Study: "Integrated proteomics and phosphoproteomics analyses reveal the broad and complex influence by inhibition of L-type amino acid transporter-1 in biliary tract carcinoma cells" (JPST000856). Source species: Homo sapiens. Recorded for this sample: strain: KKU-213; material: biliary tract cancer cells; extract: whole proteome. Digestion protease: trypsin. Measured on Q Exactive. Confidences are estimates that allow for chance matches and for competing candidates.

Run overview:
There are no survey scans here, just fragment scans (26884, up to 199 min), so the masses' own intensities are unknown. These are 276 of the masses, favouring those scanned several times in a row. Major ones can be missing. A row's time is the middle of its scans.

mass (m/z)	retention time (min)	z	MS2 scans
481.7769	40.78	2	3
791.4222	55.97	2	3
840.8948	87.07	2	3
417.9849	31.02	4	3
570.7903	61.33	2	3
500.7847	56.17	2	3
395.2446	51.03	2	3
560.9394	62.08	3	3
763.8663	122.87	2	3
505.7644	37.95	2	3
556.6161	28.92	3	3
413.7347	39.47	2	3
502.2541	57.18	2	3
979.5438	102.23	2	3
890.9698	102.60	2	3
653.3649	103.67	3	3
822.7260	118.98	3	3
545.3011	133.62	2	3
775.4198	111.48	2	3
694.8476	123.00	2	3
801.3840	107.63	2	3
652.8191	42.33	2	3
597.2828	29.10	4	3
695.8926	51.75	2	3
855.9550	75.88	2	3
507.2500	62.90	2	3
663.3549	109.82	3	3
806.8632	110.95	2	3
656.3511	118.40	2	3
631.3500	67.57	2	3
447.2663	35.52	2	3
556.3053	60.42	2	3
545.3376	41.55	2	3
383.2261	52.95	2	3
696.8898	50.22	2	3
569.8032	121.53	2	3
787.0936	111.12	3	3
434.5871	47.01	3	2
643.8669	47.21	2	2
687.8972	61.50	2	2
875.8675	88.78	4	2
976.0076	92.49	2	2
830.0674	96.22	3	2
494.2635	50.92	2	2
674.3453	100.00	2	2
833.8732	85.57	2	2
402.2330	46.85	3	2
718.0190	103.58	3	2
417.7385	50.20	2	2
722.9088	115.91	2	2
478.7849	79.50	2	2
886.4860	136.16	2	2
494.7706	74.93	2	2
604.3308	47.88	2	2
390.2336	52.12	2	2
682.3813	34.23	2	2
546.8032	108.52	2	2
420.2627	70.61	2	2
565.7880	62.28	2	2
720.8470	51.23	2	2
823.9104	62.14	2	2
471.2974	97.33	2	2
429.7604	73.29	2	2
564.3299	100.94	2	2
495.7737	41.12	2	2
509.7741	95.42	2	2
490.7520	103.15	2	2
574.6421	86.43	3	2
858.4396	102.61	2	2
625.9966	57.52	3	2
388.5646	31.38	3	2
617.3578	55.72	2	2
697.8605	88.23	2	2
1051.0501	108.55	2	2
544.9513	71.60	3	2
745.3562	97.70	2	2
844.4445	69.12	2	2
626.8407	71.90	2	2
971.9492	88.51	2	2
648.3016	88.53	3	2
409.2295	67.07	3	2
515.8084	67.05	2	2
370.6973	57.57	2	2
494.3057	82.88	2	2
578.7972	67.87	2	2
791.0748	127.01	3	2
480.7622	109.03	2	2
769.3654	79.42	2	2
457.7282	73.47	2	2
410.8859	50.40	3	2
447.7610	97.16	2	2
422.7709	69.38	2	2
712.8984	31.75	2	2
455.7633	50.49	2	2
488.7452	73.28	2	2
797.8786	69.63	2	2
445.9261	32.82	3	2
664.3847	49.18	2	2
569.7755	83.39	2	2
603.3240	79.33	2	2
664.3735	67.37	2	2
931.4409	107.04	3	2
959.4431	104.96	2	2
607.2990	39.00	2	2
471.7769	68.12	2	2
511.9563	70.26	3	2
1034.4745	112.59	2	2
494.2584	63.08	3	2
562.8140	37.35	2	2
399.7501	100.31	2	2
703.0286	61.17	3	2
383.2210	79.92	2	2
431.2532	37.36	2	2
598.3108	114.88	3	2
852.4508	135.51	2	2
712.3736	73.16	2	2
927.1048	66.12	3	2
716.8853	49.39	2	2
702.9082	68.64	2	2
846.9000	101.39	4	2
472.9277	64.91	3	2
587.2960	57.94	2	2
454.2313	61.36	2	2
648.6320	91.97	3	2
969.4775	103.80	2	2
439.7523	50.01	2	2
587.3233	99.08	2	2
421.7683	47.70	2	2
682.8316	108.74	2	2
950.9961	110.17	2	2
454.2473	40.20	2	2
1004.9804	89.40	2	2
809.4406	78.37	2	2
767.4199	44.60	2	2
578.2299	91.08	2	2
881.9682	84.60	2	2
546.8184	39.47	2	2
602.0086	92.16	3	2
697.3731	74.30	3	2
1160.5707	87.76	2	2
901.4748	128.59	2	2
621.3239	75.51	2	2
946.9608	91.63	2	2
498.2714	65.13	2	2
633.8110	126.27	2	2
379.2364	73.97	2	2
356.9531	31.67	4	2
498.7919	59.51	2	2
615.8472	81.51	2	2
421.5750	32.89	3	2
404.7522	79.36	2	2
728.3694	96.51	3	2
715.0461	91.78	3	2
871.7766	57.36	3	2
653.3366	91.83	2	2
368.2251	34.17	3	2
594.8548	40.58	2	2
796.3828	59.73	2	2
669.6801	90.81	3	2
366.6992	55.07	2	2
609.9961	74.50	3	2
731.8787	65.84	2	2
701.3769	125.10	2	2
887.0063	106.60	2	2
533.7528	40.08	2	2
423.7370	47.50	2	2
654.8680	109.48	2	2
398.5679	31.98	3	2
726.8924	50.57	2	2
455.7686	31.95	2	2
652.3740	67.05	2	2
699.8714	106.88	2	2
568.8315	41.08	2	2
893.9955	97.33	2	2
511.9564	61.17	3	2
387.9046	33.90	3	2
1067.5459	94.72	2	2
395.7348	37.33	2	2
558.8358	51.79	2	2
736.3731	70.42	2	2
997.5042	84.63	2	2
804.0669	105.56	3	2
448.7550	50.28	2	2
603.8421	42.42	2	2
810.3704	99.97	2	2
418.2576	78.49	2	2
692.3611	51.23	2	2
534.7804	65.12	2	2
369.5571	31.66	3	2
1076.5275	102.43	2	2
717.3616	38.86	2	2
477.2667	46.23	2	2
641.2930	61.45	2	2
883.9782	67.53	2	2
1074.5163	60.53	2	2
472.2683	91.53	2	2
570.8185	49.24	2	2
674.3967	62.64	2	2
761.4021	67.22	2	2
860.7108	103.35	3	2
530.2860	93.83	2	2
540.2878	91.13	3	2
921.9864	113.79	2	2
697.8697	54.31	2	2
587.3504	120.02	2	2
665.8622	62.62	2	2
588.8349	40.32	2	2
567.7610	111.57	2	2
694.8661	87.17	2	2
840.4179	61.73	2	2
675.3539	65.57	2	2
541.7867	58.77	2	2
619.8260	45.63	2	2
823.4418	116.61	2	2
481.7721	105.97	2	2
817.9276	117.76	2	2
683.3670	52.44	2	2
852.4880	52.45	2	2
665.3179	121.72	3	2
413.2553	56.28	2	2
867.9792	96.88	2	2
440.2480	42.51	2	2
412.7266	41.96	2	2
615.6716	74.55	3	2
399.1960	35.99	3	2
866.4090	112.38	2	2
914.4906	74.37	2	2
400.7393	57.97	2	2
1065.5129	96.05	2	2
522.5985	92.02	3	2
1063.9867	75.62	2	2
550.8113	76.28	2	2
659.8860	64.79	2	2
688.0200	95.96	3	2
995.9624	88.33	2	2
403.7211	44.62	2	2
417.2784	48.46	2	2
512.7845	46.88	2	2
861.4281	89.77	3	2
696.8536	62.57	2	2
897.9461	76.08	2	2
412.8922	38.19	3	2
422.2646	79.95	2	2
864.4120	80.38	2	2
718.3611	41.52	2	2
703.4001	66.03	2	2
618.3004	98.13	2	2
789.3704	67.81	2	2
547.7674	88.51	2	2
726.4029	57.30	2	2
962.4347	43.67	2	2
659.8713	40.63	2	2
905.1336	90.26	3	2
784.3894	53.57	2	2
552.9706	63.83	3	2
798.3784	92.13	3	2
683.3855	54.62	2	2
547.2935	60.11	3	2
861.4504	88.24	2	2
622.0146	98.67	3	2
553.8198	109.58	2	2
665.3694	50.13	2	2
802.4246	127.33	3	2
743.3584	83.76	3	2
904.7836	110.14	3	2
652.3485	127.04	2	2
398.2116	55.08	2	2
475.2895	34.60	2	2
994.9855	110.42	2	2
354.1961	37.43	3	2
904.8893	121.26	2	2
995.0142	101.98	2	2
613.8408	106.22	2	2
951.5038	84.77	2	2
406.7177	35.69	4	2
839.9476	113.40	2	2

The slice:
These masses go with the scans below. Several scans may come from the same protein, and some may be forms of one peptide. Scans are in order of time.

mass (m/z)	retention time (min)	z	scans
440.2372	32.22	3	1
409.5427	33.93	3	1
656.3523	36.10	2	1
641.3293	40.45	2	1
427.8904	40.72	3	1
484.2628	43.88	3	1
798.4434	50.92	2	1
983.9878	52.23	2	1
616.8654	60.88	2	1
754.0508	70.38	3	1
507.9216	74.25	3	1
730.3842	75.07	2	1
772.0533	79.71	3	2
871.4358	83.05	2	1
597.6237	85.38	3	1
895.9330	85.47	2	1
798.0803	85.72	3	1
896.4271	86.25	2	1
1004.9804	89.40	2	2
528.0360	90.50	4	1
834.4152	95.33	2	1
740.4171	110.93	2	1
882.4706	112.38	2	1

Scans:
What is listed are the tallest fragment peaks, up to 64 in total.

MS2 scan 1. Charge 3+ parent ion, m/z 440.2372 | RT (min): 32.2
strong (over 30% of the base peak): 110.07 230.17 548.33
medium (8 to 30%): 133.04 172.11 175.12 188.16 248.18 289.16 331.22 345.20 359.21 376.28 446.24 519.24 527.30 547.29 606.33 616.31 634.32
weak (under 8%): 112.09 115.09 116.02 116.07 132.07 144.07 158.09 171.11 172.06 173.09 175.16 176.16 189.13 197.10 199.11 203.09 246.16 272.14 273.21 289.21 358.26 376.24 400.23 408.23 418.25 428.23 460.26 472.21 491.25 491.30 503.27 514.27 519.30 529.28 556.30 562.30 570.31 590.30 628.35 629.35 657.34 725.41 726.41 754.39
Sequences that fit:
* (tmt)-DTTSHGDK(tmt) - confident, 99%
From: FHF complex subunit HOOK-interacting protein 2B (FHIP2B, Q86V87)
Matched peaks:
immonium H	110.07
whole tag	230.17
y2++	246.16
b1	345.20
y1-H2O	358.26
y1	376.28
a2	418.25
b2-H2O	428.23
b2	446.24
y2	491.30
a3	519.30
b3-H2O	529.28
b3	547.29
y3	548.33
a4	606.33
b4-H2O	616.31
b4	634.32

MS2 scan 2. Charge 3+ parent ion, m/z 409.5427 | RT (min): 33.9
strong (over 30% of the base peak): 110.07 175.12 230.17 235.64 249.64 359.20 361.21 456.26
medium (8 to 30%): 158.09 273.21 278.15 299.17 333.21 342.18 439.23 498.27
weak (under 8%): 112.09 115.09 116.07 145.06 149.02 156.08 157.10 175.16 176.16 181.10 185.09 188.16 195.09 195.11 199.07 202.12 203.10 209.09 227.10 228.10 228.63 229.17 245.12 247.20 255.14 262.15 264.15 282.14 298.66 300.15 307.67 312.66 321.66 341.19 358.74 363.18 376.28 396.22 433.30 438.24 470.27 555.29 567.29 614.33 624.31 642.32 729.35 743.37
Sequences that fit:
* (tmt)-MHGSEPPSR - confident, 99%
From: WAS/WASL-interacting protein family member 2 (WIPF2, Q8TF74)
Matched peaks:
immonium H	110.07
immonium R-NH3	112.09
internal GS	145.06
internal PS-CO	157.10
y1-NH3	158.09
y1	175.12
internal PS	185.09
internal HG	195.09
internal PP	195.11
internal EP-H2O	209.09
internal EP	227.10
y4++	228.63
whole tag	230.17
y2-NH3	245.12
b2++	249.64
y2	262.15
b3++	278.15
internal PPS	282.14
b4-H2O++	312.66
b4++	321.66
a1	333.21
y3-H2O	341.19
y3-NH3	342.18
y3	359.20
b1	361.21
y4-H2O	438.24
y4-NH3	439.23
y4	456.26
a2	470.27
b2	498.27
b3	555.29
y5-H2O	567.29
a4	614.33
b4-H2O	624.31
b4	642.32
y7	729.35

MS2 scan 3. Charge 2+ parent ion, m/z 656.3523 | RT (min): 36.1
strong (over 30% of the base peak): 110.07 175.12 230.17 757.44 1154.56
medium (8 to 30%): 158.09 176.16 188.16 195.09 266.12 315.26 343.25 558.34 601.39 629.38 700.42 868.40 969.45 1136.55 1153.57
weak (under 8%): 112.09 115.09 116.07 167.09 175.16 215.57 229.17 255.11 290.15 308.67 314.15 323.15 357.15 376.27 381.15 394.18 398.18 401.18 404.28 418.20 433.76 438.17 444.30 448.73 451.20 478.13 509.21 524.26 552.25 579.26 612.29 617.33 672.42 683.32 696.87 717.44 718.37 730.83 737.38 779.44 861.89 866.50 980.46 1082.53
Sequences that fit:
* (tmt)-LTGGAAGHQDR - confident, 99%
From: Ly6/PLAUR domain-containing protein 3 (LYPD3, O95274)
Matched peaks:
immonium H	110.07
immonium R-NH3	112.09
y1-NH3	158.09
internal GH-CO	167.09
y1	175.12
internal GH	195.09
whole tag	230.17
internal HQ	266.12
y2	290.15
a1	315.26
internal GHQ	323.15
b1	343.25
internal HQD	381.15
internal AGHQ	394.18
y3-NH3	401.18
y3	418.20
internal GHQD	438.17
b2	444.30
b4	558.34
a5	601.39
y5	612.29
b5	629.38
a6	672.42
y6	683.32
b6	700.42
b7	757.44
y9	868.40
y10	969.45

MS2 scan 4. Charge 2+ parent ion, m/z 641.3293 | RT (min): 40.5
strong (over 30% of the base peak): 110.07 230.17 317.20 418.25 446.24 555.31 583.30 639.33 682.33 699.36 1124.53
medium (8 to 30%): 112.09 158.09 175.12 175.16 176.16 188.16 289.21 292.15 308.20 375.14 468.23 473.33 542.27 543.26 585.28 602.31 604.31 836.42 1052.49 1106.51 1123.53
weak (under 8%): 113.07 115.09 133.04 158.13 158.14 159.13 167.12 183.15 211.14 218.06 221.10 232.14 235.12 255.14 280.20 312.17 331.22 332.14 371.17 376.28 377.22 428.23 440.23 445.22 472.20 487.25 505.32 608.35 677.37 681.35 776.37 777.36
Sequences that fit:
* (tmt)-SEHPPLC(cam)GR - confident, 99%
From: Splicing factor 3B subunit 3 (SF3B3, Q15393)
Matched peaks:
immonium H	110.07
immonium R-NH3	112.09
immonium C(cam)	133.04
y1-NH3	158.09
y1	175.12
internal PL-CO	183.15
internal PL	211.14
internal C(cam)G	218.06
whole tag	230.17
y2	232.14
internal HP	235.12
a1	289.21
internal PPL	308.20
b1	317.20
internal PLC(cam)	371.17
y3-NH3	375.14
a2	418.25
b2-H2O	428.23
b2	446.24
internal PPLC(cam)	468.23
a3	555.31
b3	583.30
y5-NH3	585.28
y5	602.31
y6-NH3	682.33
y6	699.36
y7	836.42

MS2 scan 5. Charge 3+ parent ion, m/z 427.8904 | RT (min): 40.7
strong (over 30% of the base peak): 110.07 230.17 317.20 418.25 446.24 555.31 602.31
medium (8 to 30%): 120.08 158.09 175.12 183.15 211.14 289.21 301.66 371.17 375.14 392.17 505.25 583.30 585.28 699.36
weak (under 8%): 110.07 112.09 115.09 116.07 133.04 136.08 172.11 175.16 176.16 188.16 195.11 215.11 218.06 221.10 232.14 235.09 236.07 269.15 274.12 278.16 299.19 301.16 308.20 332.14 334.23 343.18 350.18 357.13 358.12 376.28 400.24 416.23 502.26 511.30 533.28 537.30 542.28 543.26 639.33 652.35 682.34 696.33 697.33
The same neutral mass as scan 4, in a different charge state and at about the same time. Recurring here: that scan's b1, b2, b3, y1, y2, y5 and y6.
Sequences that fit:
* (tmt)-SEHPPLC(cam)GR - confident, 99%
From: Splicing factor 3B subunit 3 (SF3B3, Q15393)
Matched peaks:
immonium H	110.07
immonium R-NH3	112.09
immonium C(cam)	133.04
y1-NH3	158.09
y1	175.12
internal PL-CO	183.15
internal PP	195.11
internal PL	211.14
y2-NH3	215.11
internal C(cam)G	218.06
whole tag	230.17
y2	232.14
internal LC(cam)	274.12
a1	289.21
y5++	301.66
internal PPL	308.20
b1	317.20
y6++	350.18
internal PLC(cam)	371.17
y3-NH3	375.14
y3	392.17
a2	418.25
b2	446.24
y4	505.25
a3	555.31
b3	583.30
y5-NH3	585.28
y5	602.31
y6-NH3	682.34
y6	699.36

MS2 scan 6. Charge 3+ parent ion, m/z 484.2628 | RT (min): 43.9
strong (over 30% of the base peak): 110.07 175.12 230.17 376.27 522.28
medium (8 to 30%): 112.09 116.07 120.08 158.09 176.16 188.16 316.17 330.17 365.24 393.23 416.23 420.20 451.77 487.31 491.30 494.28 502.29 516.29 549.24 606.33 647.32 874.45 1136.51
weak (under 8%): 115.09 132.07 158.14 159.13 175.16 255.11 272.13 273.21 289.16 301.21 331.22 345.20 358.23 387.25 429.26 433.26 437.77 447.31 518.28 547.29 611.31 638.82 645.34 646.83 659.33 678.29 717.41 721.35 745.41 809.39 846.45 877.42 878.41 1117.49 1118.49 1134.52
Sequences that fit:
* (tmt)-ADK(tmt)EEMNR - confident, 99%
From: V-type proton ATPase subunit C 1 (ATP6V1C1, P21283)
Matched peaks:
immonium R-NH3	112.09
y1-NH3	158.09
y1	175.12
whole tag	230.17
y2-NH3	272.13
a1	273.21
y2	289.16
b1	301.21
b3++	387.25
b2	416.23
y3	420.20
b4++	451.77
b5++	516.29
y6++	518.28
y4	549.24
y5	678.29

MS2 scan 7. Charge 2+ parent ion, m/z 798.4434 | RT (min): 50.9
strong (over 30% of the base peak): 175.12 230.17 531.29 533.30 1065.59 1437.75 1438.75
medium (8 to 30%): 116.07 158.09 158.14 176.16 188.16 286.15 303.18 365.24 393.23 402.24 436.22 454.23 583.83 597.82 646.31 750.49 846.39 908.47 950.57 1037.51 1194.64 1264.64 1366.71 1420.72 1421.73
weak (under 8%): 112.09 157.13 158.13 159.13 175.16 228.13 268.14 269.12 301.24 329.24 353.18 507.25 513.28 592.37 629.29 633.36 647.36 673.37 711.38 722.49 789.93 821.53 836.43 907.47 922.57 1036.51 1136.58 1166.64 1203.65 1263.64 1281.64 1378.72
Sequences that fit:
* (tmt)-YK(tmt)AEDEVQR - confident, 99%
From: Heat shock 70 kDa protein 1A (HSPA1A, P0DMV8) (or a close relative)
Matched peaks:
immonium R-NH3	112.09
y1-NH3	158.09
y1	175.12
internal VQ	228.13
whole tag	230.17
y2-NH3	286.15
y2	303.18
a1	365.24
b1	393.23
y3	402.24
y4-H2O	513.28
y4	531.29
b5++	533.30
b6++	597.82
y5-NH3	629.29
y5	646.31
b7++	647.36
internal K(tmt)AED	673.37
b8++	711.38
a2	722.49
b2	750.49
p-NH3++	789.93
b3	821.53
y7	846.39
a4	922.57
b4	950.57
b5	1065.59
a6	1166.64
b6	1194.64
y8	1203.65

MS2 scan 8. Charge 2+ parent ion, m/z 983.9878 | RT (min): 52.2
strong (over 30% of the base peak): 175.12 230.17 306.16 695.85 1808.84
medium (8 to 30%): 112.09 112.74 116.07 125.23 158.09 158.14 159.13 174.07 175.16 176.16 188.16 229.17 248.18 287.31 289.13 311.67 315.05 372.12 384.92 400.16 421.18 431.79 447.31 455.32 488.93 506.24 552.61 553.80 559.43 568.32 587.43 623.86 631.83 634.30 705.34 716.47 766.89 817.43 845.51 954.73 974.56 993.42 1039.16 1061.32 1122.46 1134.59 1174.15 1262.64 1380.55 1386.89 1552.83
Sequences that fit:
* (tmt)-K(tmt)EEEC(cam)QAGAAEMR - confident, 99%
From: CDK5 regulatory subunit-associated protein 3 (CDK5RAP3, Q96JB5)
Matched peaks:
immonium R-NH3	112.09
y1-NH3	158.09
y1	175.12
whole tag	230.17
y2-NH3	289.13
y2	306.16
y4	506.24
a1	559.43
b1	587.43
b6++	631.83
y6	634.30
b8++	695.85
y7	705.34
b2	716.47
b10++	766.89
b3	845.51
b4	974.56
y9	993.42
y10	1122.46
b5	1134.59
b6	1262.64
y12	1380.55

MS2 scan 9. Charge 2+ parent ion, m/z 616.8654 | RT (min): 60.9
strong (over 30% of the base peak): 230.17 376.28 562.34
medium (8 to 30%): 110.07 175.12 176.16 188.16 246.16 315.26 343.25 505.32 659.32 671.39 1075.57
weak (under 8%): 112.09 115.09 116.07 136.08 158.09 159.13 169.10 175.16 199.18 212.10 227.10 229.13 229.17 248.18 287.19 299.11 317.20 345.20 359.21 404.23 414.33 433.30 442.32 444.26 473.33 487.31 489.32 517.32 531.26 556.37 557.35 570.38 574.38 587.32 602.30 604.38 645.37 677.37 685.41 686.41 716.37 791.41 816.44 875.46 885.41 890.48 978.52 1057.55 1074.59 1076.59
Sequences that fit:
* (tmt)-LVNN(deam)GEK(tmt) - confident, 99%
From: Splicing factor 3B subunit 3 (SF3B3, Q15393)
Matched peaks:
whole tag	230.17
a1	315.26
b1	343.25
y1	376.28
a2	414.33
b2	442.32
y2-H2O	487.31
y2	505.32
b3	556.37
y3	562.34
b4	671.39
y4	677.37
y5	791.41
y6	890.48

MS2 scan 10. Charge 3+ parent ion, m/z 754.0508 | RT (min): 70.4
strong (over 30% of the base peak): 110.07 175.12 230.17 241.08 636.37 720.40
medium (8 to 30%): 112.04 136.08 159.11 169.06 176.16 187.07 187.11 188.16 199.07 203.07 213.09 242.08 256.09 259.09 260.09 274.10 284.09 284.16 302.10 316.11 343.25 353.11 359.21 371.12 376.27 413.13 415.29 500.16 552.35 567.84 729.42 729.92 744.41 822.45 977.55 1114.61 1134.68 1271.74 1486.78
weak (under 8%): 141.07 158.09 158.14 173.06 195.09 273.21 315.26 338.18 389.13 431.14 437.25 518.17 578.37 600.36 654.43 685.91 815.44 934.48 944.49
Sequences that fit:
* (ac)-SEGDSVGESVHGK(tmt)PSVVYR - confident, 99%
From: Protein RER1 (RER1, O15258)
Matched peaks:
immonium H	110.07
immonium Y	136.08
y1-NH3	158.09
internal SV-CO	159.11
internal EG-H2O	169.06
internal GD	173.06
y1	175.12
internal EG	187.07
internal SV	187.11
internal HG	195.09
internal DS	203.07
whole tag	230.17
b2-H2O	241.08
internal GDS-H2O	242.08
internal GES-H2O	256.09
b2	259.09
internal GDS	260.09
internal GES	274.10
internal EGD-H2O	284.09
internal PSV	284.16
internal EGD	302.10
b3	316.11
y2	338.18
internal EGDS	389.13
b4-H2O	413.13
internal GK(tmt)	415.29
b4	431.14
y3	437.25
b5-H2O	500.16
b5	518.17
internal HGK(tmt)	552.35
y8++	567.84
y9++	636.37
y10++	685.91
y6	720.40
y11++	729.42
y11++ 13C	729.92
y13++	822.45
y8	1134.68
y9	1271.74

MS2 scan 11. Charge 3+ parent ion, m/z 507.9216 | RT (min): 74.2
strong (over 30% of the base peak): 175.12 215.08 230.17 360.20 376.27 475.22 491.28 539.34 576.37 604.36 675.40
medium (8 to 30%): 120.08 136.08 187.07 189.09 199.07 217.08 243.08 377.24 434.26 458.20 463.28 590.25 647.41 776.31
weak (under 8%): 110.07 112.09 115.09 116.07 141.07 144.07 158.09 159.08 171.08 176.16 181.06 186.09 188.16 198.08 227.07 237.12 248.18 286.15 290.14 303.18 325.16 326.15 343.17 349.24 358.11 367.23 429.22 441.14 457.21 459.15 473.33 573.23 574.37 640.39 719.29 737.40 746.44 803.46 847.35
Sequences that fit:
* (tmt)-FGGLAAGEDN(deam)GQR - confident, 99%
From: Alkyldihydroxyacetonephosphate synthase, peroxisomal (AGPS, O00116)
Matched peaks:
immonium R-NH3	112.09
immonium F	120.08
y1-NH3	158.09
internal GE-CO	159.08
y1	175.12
internal GQ	186.09
internal GE	187.07
whole tag	230.17
y2-NH3	286.15
y2	303.18
y3-NH3	343.17
a1	349.24
y3	360.20
b1	377.24
b2	434.26
y4-H2O	457.21
y4-NH3	458.20
a3	463.28
y4	475.22
b3	491.28
y5-NH3	573.23
a4	576.37
y5	590.25
b4	604.36
a5	647.41
b5	675.40
y6	719.29
b6	746.44
y7	776.31
b7	803.46
y8	847.35

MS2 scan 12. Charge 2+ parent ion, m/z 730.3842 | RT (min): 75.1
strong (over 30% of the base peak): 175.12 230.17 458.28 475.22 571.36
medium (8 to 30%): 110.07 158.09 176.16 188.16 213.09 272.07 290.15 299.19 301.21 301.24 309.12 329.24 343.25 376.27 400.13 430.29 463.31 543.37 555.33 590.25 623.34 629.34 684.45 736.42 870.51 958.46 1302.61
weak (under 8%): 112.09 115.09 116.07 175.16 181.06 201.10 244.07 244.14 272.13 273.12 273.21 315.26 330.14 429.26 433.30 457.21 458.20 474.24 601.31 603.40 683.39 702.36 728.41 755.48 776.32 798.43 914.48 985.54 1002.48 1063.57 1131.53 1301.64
Sequences that fit:
* (tmt)-VEIIAN(deam)DQGN(deam)R - likely, 75%
* (tmt)-VEILAN(deam)DQGN(deam)R - unlikely, 25%
Leucine and isoleucine cannot be told apart here.
From: Heat shock 70 kDa protein 1A (HSPA1A, P0DMV8) (or a close relative)
Matched peaks (first sequence):
immonium R-NH3	112.09
y1-NH3	158.09
y1	175.12
whole tag	230.17
y2-H2O	272.13
y2-NH3	273.12
y2	290.15
a1	301.24
b1	329.24
y3-NH3	330.14
a2	430.29
y4-H2O	457.21
y4-NH3	458.20
b2	458.28
y4	475.22
a3	543.37
b3	571.36
y5	590.25
b4	684.45
b5	755.48
y7	776.32
b6	870.51
b7	985.54
y9	1002.48
y10	1131.53

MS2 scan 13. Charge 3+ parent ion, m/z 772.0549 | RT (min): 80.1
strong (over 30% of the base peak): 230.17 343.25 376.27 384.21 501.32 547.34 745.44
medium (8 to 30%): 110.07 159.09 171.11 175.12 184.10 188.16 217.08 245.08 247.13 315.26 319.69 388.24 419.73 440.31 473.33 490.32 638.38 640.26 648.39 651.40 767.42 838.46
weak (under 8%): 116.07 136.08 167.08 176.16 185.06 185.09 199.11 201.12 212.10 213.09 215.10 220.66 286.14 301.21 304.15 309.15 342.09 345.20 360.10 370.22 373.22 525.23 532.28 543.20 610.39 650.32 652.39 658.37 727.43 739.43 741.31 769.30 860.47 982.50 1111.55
Sequences that fit:
* (tmt)-LPPNTN(deam)DEVDEDPTGNK(tmt) - likely, 80%
* (tmt)-LPPN(deam)TNDEVDEDPTGNK(tmt) - unlikely, 15%
The site of the modification is ambiguous.
From: Splicing factor 3B subunit 3 (SF3B3, Q15393)
Matched peaks (first sequence):
whole tag	230.17
internal PPN	309.15
a1	315.26
internal N(deam)DE-H2O	342.09
b1	343.25
internal N(deam)DE	360.10
y5++	373.22
y1	376.27
b2	440.31
y2	490.32
internal PPNTN(deam)	525.23
internal PNTN(deam)D	543.20
y3	547.34
internal PPNTN(deam)D	640.26
y4	648.39
b4	651.40
y5-H2O	727.43
y5	745.44
y6	860.47
b7	982.50
b8	1111.55

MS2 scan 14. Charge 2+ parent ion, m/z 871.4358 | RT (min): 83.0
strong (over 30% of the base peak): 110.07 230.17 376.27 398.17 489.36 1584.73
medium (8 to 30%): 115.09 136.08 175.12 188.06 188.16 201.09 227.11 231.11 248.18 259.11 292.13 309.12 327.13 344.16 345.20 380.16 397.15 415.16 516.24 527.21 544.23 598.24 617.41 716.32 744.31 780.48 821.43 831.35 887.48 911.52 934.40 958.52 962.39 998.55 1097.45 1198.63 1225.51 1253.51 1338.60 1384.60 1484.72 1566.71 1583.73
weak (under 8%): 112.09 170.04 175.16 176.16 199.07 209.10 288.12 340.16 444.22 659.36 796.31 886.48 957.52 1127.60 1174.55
Sequences that fit: unknown

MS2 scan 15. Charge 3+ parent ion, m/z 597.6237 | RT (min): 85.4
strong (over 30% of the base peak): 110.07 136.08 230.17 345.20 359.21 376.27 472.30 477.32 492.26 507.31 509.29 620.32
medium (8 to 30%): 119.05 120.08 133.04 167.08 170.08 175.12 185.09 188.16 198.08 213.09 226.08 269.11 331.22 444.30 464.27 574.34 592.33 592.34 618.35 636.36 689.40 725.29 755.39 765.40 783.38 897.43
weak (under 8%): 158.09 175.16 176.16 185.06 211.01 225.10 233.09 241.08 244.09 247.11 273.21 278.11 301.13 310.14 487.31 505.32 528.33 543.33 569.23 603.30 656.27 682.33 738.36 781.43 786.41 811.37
Sequences that fit:
* (tmt)-DFQYNEEEMK(tmt) - probable, 90%
From: V-type proton ATPase subunit C 1 (ATP6V1C1, P21283)
Matched peaks:
immonium F	120.08
immonium Y	136.08
internal NE-H2O	226.08
whole tag	230.17
internal NE	244.09
internal YN	278.11
b1	345.20
y1	376.27
a2	464.27
b2	492.26
y2	507.31
b3-NH3	603.30
y3-H2O	618.35
b3	620.32
y3	636.36
a4	755.39
y4	765.40
b4	783.38
b5	897.43

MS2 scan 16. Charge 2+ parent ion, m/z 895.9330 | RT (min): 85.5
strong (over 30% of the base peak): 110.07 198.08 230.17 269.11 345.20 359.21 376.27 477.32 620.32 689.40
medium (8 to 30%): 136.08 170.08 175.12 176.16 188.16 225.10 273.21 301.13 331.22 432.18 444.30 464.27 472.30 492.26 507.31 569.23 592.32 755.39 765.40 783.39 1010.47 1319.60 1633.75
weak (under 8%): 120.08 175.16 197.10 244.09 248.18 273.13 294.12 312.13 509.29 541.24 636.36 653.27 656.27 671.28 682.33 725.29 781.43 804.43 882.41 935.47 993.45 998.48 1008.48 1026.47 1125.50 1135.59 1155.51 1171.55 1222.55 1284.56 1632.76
The same neutral mass as scan 15, at another charge and at about the same time. Recurring here: scan 15's b1, b2, b3, b4, y1, y2, y3 and y4.
Sequences that fit:
* (tmt)-DFQYNEEEMK(tmt) - confident, 99%
From: V-type proton ATPase subunit C 1 (ATP6V1C1, P21283)
Matched peaks:
immonium F	120.08
immonium Y	136.08
whole tag	230.17
b1	345.20
y1	376.27
a2	464.27
b2	492.26
y2	507.31
a3	592.32
b3	620.32
y3	636.36
a4	755.39
y4	765.40
b4	783.39
a6	998.48
y6	1008.48
b6	1026.47
b7	1155.51
y7	1171.55
b8	1284.56

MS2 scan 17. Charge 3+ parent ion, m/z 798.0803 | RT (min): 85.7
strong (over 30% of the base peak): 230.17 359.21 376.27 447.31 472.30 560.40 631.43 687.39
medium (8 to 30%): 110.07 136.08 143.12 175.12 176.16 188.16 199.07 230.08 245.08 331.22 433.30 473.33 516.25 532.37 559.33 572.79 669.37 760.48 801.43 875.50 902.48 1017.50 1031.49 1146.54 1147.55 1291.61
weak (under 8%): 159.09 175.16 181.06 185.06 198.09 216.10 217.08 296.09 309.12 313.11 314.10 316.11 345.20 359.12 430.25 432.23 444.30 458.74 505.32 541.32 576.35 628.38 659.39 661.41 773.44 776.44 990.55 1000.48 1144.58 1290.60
Sequences that fit:
* (tmt)-ELSQNTDESGLNDEAIAK(tmt) - confident, 99%
From: Replication factor C subunit 1 (RFC1, P35251)
Matched peaks:
internal SQ-H2O	198.09
internal TD-H2O	199.07
internal SQ	216.10
internal TD	217.08
internal ND	230.08
whole tag	230.17
internal DE	245.08
internal DEA	316.11
a1	331.22
internal NDE	359.12
b1	359.21
y1	376.27
a2	444.30
y2	447.31
b2	472.30
b3-H2O	541.32
b3	559.33
y3	560.40
y4	631.43
a4	659.39
b4-H2O	669.37
b4	687.39
y5	760.48
a5	773.44
b5	801.43
y6	875.50
b6	902.48
b7-NH3	1000.48
b7	1017.50
b8	1146.54
b8 13C	1147.55
b10	1290.60
b10 13C	1291.61

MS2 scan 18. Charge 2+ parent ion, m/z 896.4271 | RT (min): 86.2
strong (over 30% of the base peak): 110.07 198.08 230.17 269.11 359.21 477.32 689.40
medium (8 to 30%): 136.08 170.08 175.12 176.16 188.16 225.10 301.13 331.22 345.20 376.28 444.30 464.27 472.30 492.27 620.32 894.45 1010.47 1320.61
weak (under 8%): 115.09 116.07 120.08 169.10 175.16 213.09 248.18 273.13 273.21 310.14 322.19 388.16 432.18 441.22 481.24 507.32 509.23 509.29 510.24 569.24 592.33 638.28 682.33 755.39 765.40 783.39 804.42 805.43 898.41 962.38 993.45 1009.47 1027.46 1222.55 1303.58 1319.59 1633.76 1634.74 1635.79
Relative to scan 16, the neutral mass is about 0.99 Da heavier. Recurring here: scan 16's b1, b2, b3, b4, y1, y2 and y4. Moved by the same mass: that scan's b6 to 1027.46, y6 to 1009.47.
Sequences that fit:
* (tmt)-DFQYN(deam)EEEMK(tmt) - confident, 99%
From: V-type proton ATPase subunit C 1 (ATP6V1C1, P21283)
Matched peaks:
immonium F	120.08
immonium Y	136.08
whole tag	230.17
b1	345.20
y1	376.28
a2	464.27
b2	492.27
y2	507.32
a3	592.33
b3	620.32
a4	755.39
y4	765.40
b4	783.39
y5	894.45
b5	898.41
y6	1009.47
b6	1027.46

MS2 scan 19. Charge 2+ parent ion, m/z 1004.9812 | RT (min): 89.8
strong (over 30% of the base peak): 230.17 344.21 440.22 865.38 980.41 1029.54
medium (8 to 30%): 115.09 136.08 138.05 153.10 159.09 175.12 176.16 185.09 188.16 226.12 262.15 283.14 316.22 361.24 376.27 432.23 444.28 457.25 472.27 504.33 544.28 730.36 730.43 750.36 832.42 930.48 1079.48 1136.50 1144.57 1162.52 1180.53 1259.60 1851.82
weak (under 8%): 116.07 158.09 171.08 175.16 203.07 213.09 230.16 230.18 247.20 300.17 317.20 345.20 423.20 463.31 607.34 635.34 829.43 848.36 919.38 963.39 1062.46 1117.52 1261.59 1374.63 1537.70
Sequences that fit:
* (tmt)-NQYDN(deam)DVTVWSPQGR - confident, 99%
From: Proteasome subunit alpha type-1 (PSMA1, P25786)
Matched peaks:
immonium Y	136.08
y1-NH3	158.09
immonium W	159.09
y1	175.12
internal SP	185.09
internal PQ	226.12
whole tag	230.17
internal PQG	283.14
a1	316.22
b1	344.21
y4-NH3	440.22
a2	444.28
y4	457.25
b2	472.27
y5	544.28
a3	607.34
b3	635.34
y6	730.36
b4	750.36
y7	829.43
b5-NH3	848.36
b5	865.38
y8	930.48
b6-NH3	963.39
b6	980.41
y9	1029.54
b7-NH3	1062.46
b7	1079.48
y10	1144.57
b8-H2O	1162.52
b8	1180.53
y11	1259.60
b9-H2O	1261.59
y12	1374.63
y13	1537.70

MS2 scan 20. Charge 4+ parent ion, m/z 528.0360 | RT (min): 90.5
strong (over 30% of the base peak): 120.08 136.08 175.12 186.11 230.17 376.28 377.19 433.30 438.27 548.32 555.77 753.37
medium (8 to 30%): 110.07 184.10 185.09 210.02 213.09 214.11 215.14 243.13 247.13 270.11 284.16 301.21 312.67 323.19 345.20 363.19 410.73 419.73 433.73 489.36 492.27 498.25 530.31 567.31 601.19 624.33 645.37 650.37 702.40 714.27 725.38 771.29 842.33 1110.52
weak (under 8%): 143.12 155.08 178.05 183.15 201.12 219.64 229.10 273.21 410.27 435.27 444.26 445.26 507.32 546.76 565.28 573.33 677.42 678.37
Sequences that fit:
* (tmt)-AHEGEIEDLALGPDGK(tmt) - confident, 99%
From: Guanine nucleotide-exchange factor SEC12 (PREB, Q9HCU5)
Matched peaks:
immonium H	110.07
internal GP	155.08
internal PD-CO	185.09
internal PD	213.09
internal EI-CO	215.14
b2++	219.64
whole tag	230.17
internal EI	243.13
internal GPD	270.11
a1	273.21
b3++	284.16
b1	301.21
b4++	312.67
y4++	323.19
y1	376.28
b5++	377.19
a2	410.27
y2	433.30
b6++	433.73
b2	438.27
b7++	498.25
y3-H2O	530.31
b8-H2O++	546.76
y3	548.32
b8++	555.77
b3	567.31
b4	624.33
y4	645.37
y5	702.40
a5	725.38
b5	753.37
b8	1110.52

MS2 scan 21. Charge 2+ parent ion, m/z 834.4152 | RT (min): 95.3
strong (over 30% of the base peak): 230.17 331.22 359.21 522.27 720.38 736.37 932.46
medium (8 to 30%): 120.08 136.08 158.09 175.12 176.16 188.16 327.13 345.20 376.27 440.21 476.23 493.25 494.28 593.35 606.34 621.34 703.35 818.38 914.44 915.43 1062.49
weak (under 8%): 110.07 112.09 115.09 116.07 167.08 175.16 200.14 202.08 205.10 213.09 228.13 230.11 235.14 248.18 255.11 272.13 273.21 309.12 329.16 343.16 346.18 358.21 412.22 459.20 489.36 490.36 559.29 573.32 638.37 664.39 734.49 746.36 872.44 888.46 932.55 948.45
Sequences that fit:
* (tmt)-EYVDPN(deam)NIFGNR - confident, 99%
From: Alkyldihydroxyacetonephosphate synthase, peroxisomal (AGPS, O00116)
Matched peaks:
immonium R-NH3	112.09
immonium F	120.08
immonium Y	136.08
y1-NH3	158.09
y1	175.12
internal NI-CO	200.14
internal FG	205.10
internal DP	213.09
internal NI	228.13
whole tag	230.17
y2-NH3	272.13
internal PN(deam)N	327.13
y3-NH3	329.16
a1	331.22
internal N(deam)NI	343.16
y3	346.18
b1	359.21
internal PN(deam)NI	440.21
y4-NH3	476.23
y4	493.25
a2	494.28
b2	522.27
a3	593.35
y5	606.34
b3	621.34
y6-NH3	703.35
y6	720.38
b4	736.37
y7-NH3	818.38
y8-NH3	915.43
y8	932.46
b6	948.45
b7	1062.49

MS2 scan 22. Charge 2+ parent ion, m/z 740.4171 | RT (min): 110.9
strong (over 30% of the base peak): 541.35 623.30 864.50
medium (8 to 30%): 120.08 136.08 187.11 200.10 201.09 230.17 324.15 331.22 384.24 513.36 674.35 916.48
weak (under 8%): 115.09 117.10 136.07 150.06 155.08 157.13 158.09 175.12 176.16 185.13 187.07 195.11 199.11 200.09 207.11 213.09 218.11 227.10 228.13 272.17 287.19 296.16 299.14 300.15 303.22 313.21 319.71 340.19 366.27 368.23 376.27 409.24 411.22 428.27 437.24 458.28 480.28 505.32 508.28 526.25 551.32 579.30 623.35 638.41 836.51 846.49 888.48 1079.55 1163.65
Sequences that fit:
* (tmt)-TPLPPELADVQA - probable, 90%
From: Zinc finger protein 706 (ZNF706, Q9Y5V0)
Matched peaks:
internal LA-CO	157.13
internal LA	185.13
internal AD	187.07
internal PP	195.11
internal PE-CO	199.11
y2-H2O	200.10
y2-NH3	201.09
y2	218.11
internal PE	227.10
internal VQ	228.13
whole tag	230.17
y3-NH3	300.15
a1	303.22
internal PPE	324.15
b1	331.22
internal PEL	340.19
internal PELA	411.22
b2	428.27
internal LPPE	437.24
internal PPELA	508.28
a3	513.36
internal PELAD	526.25
b3	541.35
internal PPELAD	623.30
b4	638.41
a6	836.51
b6-H2O	846.49
b6	864.50
b9	1163.65

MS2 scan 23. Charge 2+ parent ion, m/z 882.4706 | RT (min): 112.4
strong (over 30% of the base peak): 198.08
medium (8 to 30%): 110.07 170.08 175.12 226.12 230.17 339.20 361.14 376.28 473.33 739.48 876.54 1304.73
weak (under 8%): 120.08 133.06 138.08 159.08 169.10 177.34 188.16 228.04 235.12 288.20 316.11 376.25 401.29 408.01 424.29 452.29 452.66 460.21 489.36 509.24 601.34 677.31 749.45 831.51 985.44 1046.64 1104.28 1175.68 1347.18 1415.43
Sequences that fit: no reliable match

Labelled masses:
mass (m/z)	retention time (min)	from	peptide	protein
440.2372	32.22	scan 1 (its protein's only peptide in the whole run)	(tmt)-DTTSHGDK(tmt)	FHIP2B (rests on one peptide)
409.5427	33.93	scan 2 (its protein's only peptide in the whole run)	(tmt)-MHGSEPPSR	WIPF2 (rests on one peptide)
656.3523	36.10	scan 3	(tmt)-LTGGAAGHQDR	LYPD3
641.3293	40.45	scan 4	(tmt)-SEHPPLC(cam)GR	SF3B3
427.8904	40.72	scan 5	(tmt)-SEHPPLC(cam)GR	SF3B3
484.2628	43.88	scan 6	(tmt)-ADK(tmt)EEMNR	ATP6V1C1
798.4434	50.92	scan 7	(tmt)-YK(tmt)AEDEVQR	HSPA1A (or a close relative)
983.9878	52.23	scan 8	(tmt)-K(tmt)EEEC(cam)QAGAAEMR	CDK5RAP3
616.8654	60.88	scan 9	(tmt)-LVNN(deam)GEK(tmt)	SF3B3
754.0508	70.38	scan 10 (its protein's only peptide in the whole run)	(ac)-SEGDSVGESVHGK(tmt)PSVVYR	RER1 (rests on one peptide)
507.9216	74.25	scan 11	(tmt)-FGGLAAGEDN(deam)GQR	AGPS
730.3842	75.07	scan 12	(tmt)-VEIIAN(deam)DQGN(deam)R (I or L uncertain)	HSPA1A (or a close relative)
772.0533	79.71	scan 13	(tmt)-LPPNTN(deam)DEVDEDPTGNK(tmt) (site uncertain)	SF3B3
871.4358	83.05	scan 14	not assigned	-
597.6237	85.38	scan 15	(tmt)-DFQYNEEEMK(tmt)	ATP6V1C1
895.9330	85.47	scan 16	(tmt)-DFQYNEEEMK(tmt)	ATP6V1C1
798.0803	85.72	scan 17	(tmt)-ELSQNTDESGLNDEAIAK(tmt)	RFC1
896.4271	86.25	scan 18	(tmt)-DFQYN(deam)EEEMK(tmt)	ATP6V1C1
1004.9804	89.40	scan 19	(tmt)-NQYDN(deam)DVTVWSPQGR	PSMA1
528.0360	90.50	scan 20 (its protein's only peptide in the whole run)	(tmt)-AHEGEIEDLALGPDGK(tmt)	PREB (rests on one peptide)
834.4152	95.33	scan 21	(tmt)-EYVDPN(deam)NIFGNR	AGPS
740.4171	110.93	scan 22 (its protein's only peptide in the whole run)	(tmt)-TPLPPELADVQA	ZNF706 (rests on one peptide)
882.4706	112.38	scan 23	not assigned	-

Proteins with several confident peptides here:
- Scans 4, 5, 9 and 13: 3 peptides of Splicing factor 3B subunit 3 (SF3B3, Q15393). These scans cover residues 930-936, 1058-1074 and 1150-1158 of its 1217 residues.
- Scans 6, 15, 16 and 18: 2 peptides of V-type proton ATPase subunit C 1 (ATP6V1C1, P21283). These scans cover residues 250-267 of its 382 residues.
- Scans 7 and 12: 2 peptides of Heat shock 70 kDa protein 1A (HSPA1A, P0DMV8). These scans cover residues 26-36 and 525-533 of its 641 residues. Each could also come from a close relative.
- Scans 11 and 21: 2 peptides of Alkyldihydroxyacetonephosphate synthase, peroxisomal (AGPS, O00116). These scans cover residues 491-503 and 644-655 of its 658 residues.